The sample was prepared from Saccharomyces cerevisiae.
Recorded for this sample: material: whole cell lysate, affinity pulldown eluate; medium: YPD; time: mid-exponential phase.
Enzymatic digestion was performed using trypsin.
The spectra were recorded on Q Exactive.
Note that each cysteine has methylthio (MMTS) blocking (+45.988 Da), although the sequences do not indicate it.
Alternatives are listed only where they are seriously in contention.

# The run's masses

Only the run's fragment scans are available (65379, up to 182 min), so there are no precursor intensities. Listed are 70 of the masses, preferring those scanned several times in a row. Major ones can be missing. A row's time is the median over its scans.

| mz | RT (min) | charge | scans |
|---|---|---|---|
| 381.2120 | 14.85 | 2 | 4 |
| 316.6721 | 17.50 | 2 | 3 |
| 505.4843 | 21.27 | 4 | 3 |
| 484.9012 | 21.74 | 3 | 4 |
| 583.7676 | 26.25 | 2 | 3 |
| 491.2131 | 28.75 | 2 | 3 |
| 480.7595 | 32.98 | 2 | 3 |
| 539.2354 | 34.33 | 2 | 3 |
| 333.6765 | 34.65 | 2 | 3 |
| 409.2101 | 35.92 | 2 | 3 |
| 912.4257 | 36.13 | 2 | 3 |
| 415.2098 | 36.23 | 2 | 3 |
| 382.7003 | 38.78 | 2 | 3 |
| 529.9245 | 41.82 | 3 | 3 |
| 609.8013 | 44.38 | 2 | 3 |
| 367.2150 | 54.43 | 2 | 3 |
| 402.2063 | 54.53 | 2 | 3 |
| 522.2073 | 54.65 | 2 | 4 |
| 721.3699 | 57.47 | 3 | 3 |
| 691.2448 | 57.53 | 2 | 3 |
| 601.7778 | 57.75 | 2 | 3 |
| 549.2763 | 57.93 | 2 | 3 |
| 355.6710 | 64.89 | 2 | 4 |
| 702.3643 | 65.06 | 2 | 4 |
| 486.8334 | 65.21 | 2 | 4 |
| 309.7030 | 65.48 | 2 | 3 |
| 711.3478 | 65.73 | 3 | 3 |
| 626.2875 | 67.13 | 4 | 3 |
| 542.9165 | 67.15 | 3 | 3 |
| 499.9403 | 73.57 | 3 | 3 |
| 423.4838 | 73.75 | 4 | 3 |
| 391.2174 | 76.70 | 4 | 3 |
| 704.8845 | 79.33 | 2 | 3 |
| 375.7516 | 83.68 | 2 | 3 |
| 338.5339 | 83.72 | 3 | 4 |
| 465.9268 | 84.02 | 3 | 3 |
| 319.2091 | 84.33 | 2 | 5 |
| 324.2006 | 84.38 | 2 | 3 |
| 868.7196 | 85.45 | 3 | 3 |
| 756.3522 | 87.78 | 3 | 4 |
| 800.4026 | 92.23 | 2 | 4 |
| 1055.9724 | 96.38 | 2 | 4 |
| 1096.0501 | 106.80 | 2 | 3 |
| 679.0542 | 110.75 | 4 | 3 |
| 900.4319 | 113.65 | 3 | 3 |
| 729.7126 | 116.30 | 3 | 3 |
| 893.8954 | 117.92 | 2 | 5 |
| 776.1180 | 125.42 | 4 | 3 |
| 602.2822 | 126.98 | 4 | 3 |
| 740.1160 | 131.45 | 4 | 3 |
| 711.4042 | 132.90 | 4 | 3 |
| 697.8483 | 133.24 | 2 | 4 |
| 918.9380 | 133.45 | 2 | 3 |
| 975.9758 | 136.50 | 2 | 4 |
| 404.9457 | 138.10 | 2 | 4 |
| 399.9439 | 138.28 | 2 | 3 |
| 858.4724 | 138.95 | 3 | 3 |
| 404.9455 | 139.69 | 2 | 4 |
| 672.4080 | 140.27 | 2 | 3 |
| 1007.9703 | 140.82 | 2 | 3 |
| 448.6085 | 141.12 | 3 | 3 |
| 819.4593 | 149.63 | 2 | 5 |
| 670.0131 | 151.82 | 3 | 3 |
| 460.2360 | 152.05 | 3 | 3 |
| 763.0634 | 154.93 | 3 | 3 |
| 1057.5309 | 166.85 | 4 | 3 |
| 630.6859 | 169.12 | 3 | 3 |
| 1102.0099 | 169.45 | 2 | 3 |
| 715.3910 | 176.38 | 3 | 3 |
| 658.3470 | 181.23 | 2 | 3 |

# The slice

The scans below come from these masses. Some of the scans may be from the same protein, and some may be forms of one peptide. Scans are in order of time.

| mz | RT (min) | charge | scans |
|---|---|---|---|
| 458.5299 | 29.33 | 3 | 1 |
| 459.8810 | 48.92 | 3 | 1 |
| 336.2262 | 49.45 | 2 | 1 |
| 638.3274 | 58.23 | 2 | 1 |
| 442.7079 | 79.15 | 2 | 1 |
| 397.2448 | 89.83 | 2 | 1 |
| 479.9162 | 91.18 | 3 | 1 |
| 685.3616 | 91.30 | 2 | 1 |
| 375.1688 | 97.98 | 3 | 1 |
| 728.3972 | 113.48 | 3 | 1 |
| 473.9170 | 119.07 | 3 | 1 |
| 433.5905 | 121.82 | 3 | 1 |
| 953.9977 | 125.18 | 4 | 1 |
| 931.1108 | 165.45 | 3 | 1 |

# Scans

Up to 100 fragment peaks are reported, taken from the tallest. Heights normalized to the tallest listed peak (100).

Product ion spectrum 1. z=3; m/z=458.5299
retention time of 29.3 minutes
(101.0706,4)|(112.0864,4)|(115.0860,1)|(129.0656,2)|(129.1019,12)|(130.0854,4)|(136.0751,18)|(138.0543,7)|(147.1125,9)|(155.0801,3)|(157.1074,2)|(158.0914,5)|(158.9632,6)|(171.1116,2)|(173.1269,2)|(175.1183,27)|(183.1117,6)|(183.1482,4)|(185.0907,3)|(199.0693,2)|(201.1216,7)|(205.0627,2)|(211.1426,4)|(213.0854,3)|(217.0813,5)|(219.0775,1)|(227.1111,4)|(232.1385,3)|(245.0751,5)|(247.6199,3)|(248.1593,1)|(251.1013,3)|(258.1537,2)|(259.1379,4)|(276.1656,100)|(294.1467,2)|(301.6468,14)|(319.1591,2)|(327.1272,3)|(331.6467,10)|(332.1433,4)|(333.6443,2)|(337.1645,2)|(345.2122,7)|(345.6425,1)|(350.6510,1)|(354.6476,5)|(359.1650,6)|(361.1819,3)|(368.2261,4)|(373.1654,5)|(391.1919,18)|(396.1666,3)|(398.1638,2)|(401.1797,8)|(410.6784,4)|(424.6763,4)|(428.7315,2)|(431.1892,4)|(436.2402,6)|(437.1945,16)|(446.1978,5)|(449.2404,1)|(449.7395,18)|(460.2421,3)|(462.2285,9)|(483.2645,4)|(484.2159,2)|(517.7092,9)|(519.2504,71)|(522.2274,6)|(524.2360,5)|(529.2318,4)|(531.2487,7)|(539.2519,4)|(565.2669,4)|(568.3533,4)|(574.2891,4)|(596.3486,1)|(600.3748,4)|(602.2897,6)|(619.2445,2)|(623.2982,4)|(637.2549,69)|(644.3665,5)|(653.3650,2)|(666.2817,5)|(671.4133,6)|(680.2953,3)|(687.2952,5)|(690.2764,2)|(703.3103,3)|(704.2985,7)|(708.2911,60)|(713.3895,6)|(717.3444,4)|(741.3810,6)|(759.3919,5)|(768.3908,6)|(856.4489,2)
Annotated peaks:
175.1183 → y1 +R
276.1656 → y2 +T
391.1919 → y3 +D
462.2285 → y4 +A
519.2504 → y5 +G
666.2817 → y6 +M[+15.9949]
333.6443 → y6++
359.1650 → b3 +SRD
522.2274 → b4 +Y
637.2549 → b5 +D
708.2911 → b6 +A
354.6476 → b6++
157.1074 → y1-H2O
158.0914 → y1-NH3
258.1537 → y2-H2O
259.1379 → y2-NH3
602.2897 → y6-CH4SO
301.6468 → y6-CH4SO++
227.1111 → b2-NH3
619.2445 → b5-H2O
690.2764 → b6-H2O
345.6425 → b6-H2O++
680.2953 → a6
437.1945 → prec-CH4SO+++
101.0706 → GA-CO internal
129.0656 → GA internal
199.0693 → DT-H2O internal
205.0627 → M[+15.9949]G internal
217.0813 → DT internal
219.0775 → AM[+15.9949] internal
112.0864 → Imm-R-NH3
136.0751 → Imm-Y
Proposed peptides: {"SRDYDAM[+15.9949]GADTR": "firm"}
Probably mixed in: RTPQIGDK/2 at m/z 457.76, with y1 147.1125, y3 319.1591, b4 483.2645, b5 596.3486, b6 653.3650, b7 768.3908

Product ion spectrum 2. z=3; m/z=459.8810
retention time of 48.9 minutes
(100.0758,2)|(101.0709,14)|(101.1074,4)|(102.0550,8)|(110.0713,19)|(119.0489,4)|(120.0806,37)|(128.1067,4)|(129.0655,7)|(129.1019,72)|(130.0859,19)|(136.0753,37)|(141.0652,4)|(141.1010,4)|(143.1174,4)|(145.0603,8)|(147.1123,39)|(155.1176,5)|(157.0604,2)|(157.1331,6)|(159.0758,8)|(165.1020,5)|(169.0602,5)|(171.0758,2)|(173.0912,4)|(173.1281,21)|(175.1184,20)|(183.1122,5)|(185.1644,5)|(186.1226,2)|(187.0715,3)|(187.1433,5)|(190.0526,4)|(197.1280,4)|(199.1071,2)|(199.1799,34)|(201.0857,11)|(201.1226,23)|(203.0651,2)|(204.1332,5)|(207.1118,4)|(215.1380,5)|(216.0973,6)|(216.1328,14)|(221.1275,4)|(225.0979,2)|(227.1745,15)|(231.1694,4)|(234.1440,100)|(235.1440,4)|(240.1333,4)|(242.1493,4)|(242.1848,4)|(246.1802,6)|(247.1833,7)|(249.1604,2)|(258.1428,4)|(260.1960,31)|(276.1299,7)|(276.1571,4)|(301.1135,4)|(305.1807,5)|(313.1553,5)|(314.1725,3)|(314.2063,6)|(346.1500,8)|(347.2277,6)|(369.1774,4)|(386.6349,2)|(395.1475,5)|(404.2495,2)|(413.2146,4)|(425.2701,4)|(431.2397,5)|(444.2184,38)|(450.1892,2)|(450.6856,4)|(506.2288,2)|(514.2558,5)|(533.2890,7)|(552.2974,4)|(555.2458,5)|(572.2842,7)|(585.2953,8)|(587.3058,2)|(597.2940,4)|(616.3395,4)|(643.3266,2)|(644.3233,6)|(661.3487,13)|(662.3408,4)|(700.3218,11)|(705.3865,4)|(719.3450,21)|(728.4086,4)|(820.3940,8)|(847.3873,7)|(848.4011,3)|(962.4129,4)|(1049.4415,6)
Annotated peaks:
147.1123 → y1 +K
276.1571 → y2 +E
413.2146 → y3 +H
207.1118 → y3++
514.2558 → y4 +T
585.2953 → y5 +A
700.3218 → y6 +D
847.3873 → y7 +F
962.4129 → y8 +D
1049.4415 → y9 +S
201.1226 → b2 +LS
258.1428 → b3 +G
129.1019 → y1-H2O
130.0859 → y1-NH3
183.1122 → b2-H2O
240.1333 → b3-H2O
173.1281 → a2
216.0973 → SGA internal
101.1074 → Imm-K
102.0550 → Imm-E
110.0713 → Imm-H
120.0806 → Imm-F
Proposed peptides: {"LSGASDFDATHEK": "firm"}

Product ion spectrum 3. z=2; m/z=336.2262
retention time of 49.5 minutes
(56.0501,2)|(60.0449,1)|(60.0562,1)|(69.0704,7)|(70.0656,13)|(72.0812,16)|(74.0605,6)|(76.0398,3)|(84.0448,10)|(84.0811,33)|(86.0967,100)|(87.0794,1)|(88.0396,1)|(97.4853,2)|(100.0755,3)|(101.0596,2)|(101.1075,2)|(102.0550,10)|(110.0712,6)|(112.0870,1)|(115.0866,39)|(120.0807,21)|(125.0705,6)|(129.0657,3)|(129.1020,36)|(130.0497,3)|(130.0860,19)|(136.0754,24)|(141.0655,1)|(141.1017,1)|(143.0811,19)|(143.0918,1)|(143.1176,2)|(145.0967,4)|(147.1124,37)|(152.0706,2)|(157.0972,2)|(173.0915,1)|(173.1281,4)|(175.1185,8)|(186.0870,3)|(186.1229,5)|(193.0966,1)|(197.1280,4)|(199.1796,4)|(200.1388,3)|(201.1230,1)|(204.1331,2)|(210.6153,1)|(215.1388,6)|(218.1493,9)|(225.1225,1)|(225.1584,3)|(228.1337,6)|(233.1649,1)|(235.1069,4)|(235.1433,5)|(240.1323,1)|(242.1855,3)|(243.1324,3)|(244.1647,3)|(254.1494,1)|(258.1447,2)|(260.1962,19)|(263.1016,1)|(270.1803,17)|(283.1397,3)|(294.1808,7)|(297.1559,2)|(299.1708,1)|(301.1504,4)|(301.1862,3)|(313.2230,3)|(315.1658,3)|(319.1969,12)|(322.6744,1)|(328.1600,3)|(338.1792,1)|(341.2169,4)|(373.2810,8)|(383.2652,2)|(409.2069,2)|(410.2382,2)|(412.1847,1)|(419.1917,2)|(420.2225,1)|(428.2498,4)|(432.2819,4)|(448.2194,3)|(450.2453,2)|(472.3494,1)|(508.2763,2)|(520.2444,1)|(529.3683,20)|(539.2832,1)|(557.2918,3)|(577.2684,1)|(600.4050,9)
Annotated peaks:
147.1124 → y1 +K
260.1962 → y2 +L
373.2810 → y3 +I
472.3494 → y4 +V
529.3683 → y5 +G
600.4050 → y6 +A
143.0811 → b2 +AA
299.1708 → b4 +GV
129.1020 → y1-H2O
130.0860 → y1-NH3
242.1855 → y2-H2O
125.0705 → b2-H2O
115.0866 → a2
129.0657 → AG internal
157.0972 → GV internal
228.1337 → AGV internal
270.1803 → GVI internal
341.2169 → AGVI internal
383.2652 → GVIL internal
72.0812 → Imm-V
84.0811 → Imm-K-NH3
86.0967 → Imm-L/I
101.1075 → Imm-K
Proposed peptides: {"AAGVILK": "firm"}
Probably mixed in: GKDFEITAK/3 at m/z 336.85, with b2 186.1229, y2 218.1493, b3 301.1504, y3 319.1969, y4 432.2819, b4 448.2194

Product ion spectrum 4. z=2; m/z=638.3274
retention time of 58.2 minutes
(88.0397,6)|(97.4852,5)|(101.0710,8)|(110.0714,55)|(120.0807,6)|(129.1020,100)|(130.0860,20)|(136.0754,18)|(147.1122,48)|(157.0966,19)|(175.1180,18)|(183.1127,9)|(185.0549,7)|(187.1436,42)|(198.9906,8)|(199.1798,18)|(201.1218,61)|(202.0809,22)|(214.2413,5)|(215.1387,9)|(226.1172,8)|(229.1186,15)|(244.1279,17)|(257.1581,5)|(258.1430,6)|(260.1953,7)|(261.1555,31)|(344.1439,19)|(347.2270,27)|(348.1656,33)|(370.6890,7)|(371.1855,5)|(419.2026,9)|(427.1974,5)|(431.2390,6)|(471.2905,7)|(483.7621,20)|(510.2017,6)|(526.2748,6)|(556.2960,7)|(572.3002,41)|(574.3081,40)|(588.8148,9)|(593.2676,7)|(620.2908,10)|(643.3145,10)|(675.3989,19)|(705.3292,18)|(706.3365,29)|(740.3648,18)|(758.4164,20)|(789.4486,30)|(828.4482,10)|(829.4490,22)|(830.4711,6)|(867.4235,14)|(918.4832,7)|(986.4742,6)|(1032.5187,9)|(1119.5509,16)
Annotated peaks:
147.1122 → y1 +K
260.1953 → y2 +L
347.2270 → y3 +S
675.3989 → y6 +TNI
789.4486 → y7 +N
918.4832 → y8 +E
1032.5187 → y9 +N
1119.5509 → y10 +S
157.0966 → b2 +GV
244.1279 → b3 +S
130.0860 → y1-NH3
226.1172 → b3-H2O
129.1020 → a2
Proposed peptides: {"GVSNENTNISLK": "firm"}

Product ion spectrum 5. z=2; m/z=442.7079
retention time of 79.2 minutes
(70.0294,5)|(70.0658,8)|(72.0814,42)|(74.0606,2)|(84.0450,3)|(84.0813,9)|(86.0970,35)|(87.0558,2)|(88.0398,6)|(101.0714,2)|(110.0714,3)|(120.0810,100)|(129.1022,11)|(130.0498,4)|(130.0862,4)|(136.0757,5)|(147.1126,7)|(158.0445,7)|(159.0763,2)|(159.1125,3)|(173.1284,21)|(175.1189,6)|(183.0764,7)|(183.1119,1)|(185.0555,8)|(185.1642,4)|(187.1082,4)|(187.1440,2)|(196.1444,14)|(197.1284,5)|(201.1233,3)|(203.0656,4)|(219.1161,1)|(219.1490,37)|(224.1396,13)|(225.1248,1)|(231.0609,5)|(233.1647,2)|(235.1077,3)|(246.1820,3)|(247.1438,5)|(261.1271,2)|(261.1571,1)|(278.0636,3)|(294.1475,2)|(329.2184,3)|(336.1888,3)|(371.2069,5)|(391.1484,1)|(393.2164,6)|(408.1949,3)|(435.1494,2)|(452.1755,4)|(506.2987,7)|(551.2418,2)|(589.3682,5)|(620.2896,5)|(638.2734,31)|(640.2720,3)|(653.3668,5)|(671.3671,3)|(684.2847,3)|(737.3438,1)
Annotated peaks:
175.1189 → y1 +R
452.1755 → y3 +CQ
551.2418 → y4 +V
638.2734 → y5 +S
737.3438 → y6 +V
247.1438 → b2 +FV
435.1494 → y3-NH3
219.1490 → a2
159.1125 → VS-CO internal
187.1082 → VS internal
278.0636 → CQ internal
72.0814 → Imm-V
84.0450 → Imm-Q-NH3
101.0714 → Imm-Q
120.0810 → Imm-F
Proposed peptides: {"FVSVCQR": "firm"}

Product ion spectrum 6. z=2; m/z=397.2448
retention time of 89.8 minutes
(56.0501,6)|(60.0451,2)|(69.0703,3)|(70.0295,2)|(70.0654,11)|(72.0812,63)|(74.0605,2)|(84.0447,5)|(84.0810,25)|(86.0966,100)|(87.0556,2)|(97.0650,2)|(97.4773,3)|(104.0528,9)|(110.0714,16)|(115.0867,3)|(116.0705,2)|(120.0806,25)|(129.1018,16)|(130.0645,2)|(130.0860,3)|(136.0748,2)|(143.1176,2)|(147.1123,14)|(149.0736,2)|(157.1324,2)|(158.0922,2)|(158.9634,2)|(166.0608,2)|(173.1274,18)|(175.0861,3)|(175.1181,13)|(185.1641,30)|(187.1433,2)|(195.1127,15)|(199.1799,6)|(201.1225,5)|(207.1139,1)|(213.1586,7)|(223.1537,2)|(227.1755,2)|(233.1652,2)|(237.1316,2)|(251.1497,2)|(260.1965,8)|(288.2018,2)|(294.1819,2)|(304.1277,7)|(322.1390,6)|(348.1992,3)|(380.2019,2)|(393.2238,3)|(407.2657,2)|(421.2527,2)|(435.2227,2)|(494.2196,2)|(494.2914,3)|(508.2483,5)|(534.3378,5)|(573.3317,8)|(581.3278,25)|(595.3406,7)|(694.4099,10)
Annotated peaks:
147.1123 → y1 +K
260.1965 → y2 +L
407.2657 → y3 +F
494.2914 → y4 +S
581.3278 → y5 +S
694.4099 → y6 +L
213.1586 → b2 +VL
129.1018 → y1-H2O
130.0860 → y1-NH3
185.1641 → a2
173.1274 → LS-CO internal
201.1225 → LS internal
304.1277 → SSF-H2O internal
322.1390 → SSF internal
435.2227 → LSSF internal
60.0451 → Imm-S
72.0812 → Imm-V
84.0810 → Imm-K-NH3
86.0966 → Imm-L/I
120.0806 → Imm-F
Proposed peptides: {"VLSSFLK": "firm"}

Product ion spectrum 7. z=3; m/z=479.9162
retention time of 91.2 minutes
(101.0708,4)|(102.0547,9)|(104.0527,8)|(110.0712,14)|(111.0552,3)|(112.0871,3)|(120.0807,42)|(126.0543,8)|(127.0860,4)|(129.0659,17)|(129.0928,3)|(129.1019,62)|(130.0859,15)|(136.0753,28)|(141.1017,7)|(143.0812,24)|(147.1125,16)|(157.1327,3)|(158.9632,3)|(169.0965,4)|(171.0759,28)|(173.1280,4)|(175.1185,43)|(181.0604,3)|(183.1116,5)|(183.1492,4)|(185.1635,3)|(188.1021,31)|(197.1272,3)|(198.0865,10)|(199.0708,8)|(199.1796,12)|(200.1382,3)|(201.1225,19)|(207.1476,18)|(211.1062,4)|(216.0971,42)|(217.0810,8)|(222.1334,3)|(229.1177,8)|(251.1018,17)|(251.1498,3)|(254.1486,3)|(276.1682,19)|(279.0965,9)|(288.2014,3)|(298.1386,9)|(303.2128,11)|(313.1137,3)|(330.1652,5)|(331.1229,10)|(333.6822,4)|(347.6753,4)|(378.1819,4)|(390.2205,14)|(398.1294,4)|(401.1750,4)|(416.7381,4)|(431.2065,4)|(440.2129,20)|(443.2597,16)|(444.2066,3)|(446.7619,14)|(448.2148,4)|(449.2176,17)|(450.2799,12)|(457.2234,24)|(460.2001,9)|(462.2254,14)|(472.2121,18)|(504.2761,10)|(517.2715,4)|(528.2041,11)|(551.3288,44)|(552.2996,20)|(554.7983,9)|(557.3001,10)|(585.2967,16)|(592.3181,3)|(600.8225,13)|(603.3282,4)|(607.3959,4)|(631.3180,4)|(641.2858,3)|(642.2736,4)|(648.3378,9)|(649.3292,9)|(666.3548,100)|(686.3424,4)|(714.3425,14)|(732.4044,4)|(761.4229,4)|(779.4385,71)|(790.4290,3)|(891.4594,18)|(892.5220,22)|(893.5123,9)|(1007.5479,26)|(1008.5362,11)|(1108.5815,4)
Annotated peaks:
175.1185 → y1 +R
303.2128 → y2 +K
450.2799 → y3 +F
551.3288 → y4 +T
276.1682 → y4++
666.3548 → y5 +D
333.6822 → y5++
779.4385 → y6 +I
390.2205 → y6++
892.5220 → y7 +I
446.7619 → y7++
1007.5479 → y8 +D
504.2761 → y8++
554.7983 → y9++ +T
216.0971 → b2 +NT
648.3378 → y5-H2O
649.3292 → y5-NH3
761.4229 → y6-H2O
198.0865 → b2-H2O
199.0708 → b2-NH3
313.1137 → b3-NH3
528.2041 → b5-H2O
641.2858 → b6-H2O
642.2736 → b6-NH3
188.1021 → a2
201.1225 → DI-CO internal
217.0810 → TD internal
229.1177 → DI internal
330.1652 → TDI internal
331.1229 → NTD internal
444.2066 → NTDI internal
112.0871 → Imm-R-NH3
120.0807 → Imm-F
Proposed peptides: {"NTNTDIIDTFKR": "firm"}

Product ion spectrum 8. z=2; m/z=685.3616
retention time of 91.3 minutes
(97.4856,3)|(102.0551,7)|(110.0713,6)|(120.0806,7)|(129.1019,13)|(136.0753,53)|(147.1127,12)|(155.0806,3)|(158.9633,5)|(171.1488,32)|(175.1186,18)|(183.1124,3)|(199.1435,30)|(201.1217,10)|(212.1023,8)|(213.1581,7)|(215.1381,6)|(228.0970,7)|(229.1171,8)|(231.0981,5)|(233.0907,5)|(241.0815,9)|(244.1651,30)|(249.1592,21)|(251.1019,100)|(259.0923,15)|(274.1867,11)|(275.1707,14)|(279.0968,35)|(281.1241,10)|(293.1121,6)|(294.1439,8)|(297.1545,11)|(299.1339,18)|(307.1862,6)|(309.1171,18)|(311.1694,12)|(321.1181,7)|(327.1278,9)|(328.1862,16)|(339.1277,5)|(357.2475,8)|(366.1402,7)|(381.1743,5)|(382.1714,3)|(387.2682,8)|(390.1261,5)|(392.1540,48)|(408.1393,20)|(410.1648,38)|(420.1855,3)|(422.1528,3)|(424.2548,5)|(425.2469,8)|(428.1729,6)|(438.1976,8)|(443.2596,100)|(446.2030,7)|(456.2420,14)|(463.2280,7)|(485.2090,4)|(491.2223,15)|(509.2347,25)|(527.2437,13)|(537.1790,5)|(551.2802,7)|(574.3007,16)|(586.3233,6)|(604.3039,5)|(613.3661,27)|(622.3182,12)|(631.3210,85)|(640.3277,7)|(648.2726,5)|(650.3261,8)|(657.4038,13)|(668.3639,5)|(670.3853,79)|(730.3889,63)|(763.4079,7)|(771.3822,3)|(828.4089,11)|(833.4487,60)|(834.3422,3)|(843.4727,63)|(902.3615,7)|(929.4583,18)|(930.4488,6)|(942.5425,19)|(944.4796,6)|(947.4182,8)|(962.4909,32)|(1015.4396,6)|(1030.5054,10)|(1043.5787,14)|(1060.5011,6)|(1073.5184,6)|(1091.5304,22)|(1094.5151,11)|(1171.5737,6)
Annotated peaks:
147.1127 → y1 +K
244.1651 → y2 +P
456.2420 → y4 +PD
771.3822 → y7 +DSL
828.4089 → y8 +G
929.4583 → y9 +T
1171.5737 → y11 +EL
199.1435 → b2 +VV
328.1862 → b3 +E
129.1019 → y1-H2O
171.1488 → a2
102.0551 → Imm-E
Proposed peptides: {"VVELTGDSLPDPK": "good"}
Probably mixed in: DYEEYGPEIVR/2 at m/z 685.32, with y1 175.1186, y2 274.1867, b2 279.0968, y3 387.2682, b3 408.1393, b4 537.1790, y5 613.3661, y6 670.3853, y7 833.4487, y8 962.4909, y9 1091.5304

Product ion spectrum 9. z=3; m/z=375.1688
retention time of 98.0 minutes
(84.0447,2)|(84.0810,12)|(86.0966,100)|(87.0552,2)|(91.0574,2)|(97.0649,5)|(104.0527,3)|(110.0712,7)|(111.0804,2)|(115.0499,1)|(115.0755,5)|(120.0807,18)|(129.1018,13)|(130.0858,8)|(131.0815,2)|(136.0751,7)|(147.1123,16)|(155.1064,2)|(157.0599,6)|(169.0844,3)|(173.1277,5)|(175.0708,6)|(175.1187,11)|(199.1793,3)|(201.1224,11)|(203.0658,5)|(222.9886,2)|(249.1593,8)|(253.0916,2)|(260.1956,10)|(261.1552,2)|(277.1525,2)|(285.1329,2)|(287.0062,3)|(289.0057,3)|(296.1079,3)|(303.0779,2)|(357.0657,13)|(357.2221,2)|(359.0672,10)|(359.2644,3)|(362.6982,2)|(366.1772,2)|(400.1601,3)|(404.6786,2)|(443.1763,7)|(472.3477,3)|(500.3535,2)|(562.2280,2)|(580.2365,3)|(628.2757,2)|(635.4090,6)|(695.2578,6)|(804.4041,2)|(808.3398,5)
Annotated peaks:
147.1123 → y1 +K
296.1079 → y2 +C
443.1763 → y3 +F
580.2365 → y4 +H
695.2578 → y5 +D
808.3398 → y6 +L
404.6786 → y6++
201.1224 → b2 +IS
129.1018 → y1-H2O
130.0858 → y1-NH3
562.2280 → y4-H2O
173.1277 → a2
175.0708 → SD-CO internal
203.0658 → SD internal
253.0916 → DH internal
285.1329 → HF internal
366.1772 → LDH internal
400.1601 → DHF internal
84.0810 → Imm-K-NH3
86.0966 → Imm-L/I
110.0712 → Imm-H
120.0807 → Imm-F
Proposed peptides: {"ISDLDHFCK": "firm"}

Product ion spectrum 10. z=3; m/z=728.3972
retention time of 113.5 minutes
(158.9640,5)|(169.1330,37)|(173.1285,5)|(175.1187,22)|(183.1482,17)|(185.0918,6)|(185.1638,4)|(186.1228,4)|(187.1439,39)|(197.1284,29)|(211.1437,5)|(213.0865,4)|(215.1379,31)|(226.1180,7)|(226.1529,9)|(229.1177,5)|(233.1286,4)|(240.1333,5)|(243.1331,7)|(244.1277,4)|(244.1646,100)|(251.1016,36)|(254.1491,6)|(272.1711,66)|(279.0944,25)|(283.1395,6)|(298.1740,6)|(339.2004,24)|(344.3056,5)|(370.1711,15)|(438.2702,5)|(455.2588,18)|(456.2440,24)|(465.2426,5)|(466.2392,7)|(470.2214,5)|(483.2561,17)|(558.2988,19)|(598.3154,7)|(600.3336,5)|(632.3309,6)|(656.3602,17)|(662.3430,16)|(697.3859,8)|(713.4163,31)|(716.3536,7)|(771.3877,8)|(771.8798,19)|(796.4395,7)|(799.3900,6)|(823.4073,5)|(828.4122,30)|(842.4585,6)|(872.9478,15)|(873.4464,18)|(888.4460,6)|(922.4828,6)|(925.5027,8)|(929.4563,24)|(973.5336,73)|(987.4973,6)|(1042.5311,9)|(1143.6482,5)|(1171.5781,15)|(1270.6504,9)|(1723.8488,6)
Annotated peaks:
244.1646 → y2 +PK
456.2440 → y4 +PD
656.3602 → y6 +SL
771.3877 → y7 +D
828.4122 → y8 +G
929.4563 → y9 +T
1042.5311 → y10 +L
1171.5781 → y11 +E
1270.6504 → y12 +V
215.1379 → b2 +IT
226.1529 → y2-H2O
197.1284 → b2-H2O
697.3859 → b14-NH3++
187.1439 → a2
298.1740 → TPV internal
470.2214 → PVTGD internal
598.3154 → PVTGDK internal
Proposed peptides: {"ITPVTGDKVVELTGDSLPDPK via the M+2 peak": "firm"}

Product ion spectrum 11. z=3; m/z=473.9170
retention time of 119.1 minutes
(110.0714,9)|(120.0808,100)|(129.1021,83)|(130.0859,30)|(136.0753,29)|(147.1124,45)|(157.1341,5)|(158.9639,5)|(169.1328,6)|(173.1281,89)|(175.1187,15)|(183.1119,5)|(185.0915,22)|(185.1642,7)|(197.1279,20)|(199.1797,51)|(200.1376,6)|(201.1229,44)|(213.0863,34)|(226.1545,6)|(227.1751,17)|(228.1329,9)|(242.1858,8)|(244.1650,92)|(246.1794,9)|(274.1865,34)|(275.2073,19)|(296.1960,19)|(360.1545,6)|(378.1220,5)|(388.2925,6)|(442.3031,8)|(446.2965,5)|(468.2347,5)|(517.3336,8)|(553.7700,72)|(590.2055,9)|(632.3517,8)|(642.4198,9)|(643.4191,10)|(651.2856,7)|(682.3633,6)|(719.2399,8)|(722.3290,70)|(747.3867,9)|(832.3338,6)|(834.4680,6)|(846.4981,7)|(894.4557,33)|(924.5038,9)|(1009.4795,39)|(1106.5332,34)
Annotated peaks:
147.1124 → y1 +K
275.2073 → y2 +K
388.2925 → y3 +L
517.3336 → y4 +E
747.3867 → y6 +DD
894.4557 → y7 +F
1009.4795 → y8 +D
1106.5332 → y9 +P
553.7700 → y9++
201.1229 → b2 +IS
129.1021 → y1-H2O
130.0859 → y1-NH3
183.1119 → b2-H2O
296.1960 → b3-H2O
173.1281 → a2
185.0915 → PD-CO internal
213.0863 → PD internal
242.1858 → LK internal
360.1545 → PDF internal
590.2055 → PDFDD internal
120.0808 → Imm-F
Proposed peptides: {"ISLPDFDDELKK": "firm"}

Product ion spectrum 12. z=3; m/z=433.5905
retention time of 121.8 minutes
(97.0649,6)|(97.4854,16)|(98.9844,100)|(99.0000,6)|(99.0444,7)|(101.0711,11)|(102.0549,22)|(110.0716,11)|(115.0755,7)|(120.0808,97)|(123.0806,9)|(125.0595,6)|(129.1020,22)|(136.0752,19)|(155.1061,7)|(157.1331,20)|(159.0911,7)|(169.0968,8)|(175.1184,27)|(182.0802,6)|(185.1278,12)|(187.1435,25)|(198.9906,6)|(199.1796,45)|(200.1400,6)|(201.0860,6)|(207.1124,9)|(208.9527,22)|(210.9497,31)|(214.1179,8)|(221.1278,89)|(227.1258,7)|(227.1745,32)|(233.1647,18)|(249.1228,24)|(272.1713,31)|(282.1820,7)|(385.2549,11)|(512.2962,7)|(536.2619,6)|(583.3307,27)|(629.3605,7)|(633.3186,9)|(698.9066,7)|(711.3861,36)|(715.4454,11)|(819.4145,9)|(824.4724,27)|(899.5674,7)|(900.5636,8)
Annotated peaks:
175.1184 → y1 +R
512.2962 → y4 +HLS
583.3307 → y5 +A
711.3861 → y6 +Q
824.4724 → y7 +L
249.1228 → b2 +TF
221.1278 → a2
101.0711 → Imm-Q
110.0716 → Imm-H
120.0808 → Imm-F
Proposed peptides: {"TFLLLQAHLSR": "firm"}

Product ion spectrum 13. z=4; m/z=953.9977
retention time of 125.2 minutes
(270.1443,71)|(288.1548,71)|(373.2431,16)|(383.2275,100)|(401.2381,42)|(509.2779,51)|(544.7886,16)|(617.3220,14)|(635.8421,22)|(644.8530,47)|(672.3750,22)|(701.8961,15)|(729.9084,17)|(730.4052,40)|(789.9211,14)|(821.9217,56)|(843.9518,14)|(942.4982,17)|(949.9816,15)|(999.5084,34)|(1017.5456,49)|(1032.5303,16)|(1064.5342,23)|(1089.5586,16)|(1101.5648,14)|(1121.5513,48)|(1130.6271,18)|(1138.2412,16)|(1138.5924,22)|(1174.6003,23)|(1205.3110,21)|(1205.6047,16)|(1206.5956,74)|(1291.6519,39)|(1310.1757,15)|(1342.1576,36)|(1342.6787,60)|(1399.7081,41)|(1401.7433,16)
Annotated peaks:
672.3750 → y6
821.9217 → y15++
942.4982 → y17++ +LQ
999.5084 → y18++ +N
1121.5513 → y20++ +DE
1206.5956 → y22++ +GL
1291.6519 → y24++ +GL
1342.1576 → y25++ +T
1138.2412 → y32+++
288.1548 → b3 +SLS
401.2381 → b4 +L
1017.5456 → b10
509.2779 → b10++
1130.6271 → b11 +I
644.8530 → b13++ +TG
729.9084 → b15++ +LG
843.9518 → b17++ +LD
789.9211 → y15-CH4SO++
1174.6003 → y22-CH4SO++
1310.1757 → y25-CH4SO++
270.1443 → b3-H2O
383.2275 → b4-H2O
635.8421 → b13-H2O++
373.2431 → a4
Proposed peptides: {"SLSLIAAHSHITGLGLDENLQPRPTSEGM[+15.9949]VGQLQAR": "good"}

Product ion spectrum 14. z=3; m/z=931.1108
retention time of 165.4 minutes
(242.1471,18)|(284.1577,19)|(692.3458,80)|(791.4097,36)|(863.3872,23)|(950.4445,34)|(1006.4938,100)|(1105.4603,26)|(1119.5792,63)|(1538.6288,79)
Annotated peaks:
692.3458 → y6
791.4097 → y7 +V
1006.4938 → y9 +SQ
1119.5792 → y10 +L
1105.4603 → b9
242.1471 → LQ internal
Proposed peptides: {"FLNIDDEEELQYYLSQVTDDTLK": "tentative"}

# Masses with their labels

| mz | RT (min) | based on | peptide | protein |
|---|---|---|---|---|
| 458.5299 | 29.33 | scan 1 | SRDYDAM[+15.9949]GADTR | RVB2 |
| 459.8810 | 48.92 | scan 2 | LSGASDFDATHEK | BUD3 |
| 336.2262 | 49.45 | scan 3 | AAGVILK | RVB2 |
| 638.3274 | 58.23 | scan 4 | GVSNENTNISLK | BUD3 |
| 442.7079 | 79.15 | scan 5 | FVSVCQR | SLH1 |
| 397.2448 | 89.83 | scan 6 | VLSSFLK | HSH155 |
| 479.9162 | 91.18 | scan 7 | NTNTDIIDTFKR | FMN1 |
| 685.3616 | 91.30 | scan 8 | VVELTGDSLPDPK | SLH1 |
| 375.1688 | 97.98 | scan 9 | ISDLDHFCK | SLH1 |
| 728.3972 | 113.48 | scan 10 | ITPVTGDKVVELTGDSLPDPK via the M+2 peak | SLH1 |
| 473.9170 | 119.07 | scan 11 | ISLPDFDDELKK | SLH1 |
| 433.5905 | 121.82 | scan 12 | TFLLLQAHLSR | SLH1 |
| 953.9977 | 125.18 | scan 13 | SLSLIAAHSHITGLGLDENLQPRPTSEGM[+15.9949]VGQLQAR | RVB2 |
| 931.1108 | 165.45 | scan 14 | FLNIDDEEELQYYLSQVTDDTLK (uncertain) | SLH1, if the peptide is right |

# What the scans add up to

- Scans 1, 3 and 13: 3 peptides of RuvB-like protein 2 (RVB2, Q12464). These scans cover residues 16-51, 53-59 and 209-220 of its 471 residues.
- Scans 2 and 4: 2 peptides of Bud site selection protein 3 (BUD3, P25558). These scans cover residues 762-774 and 1125-1136 of its 1636 residues.
- Scans 5, 8, 9, 10, 11 and 12: 6 peptides of RQC trigger complex helicase SLH1 (SLH1, P53327). These scans cover residues 34-45, 272-280, 1209-1229, 1712-1722 and 1850-1856 of its 1967 residues. Scan 14 may belong here too.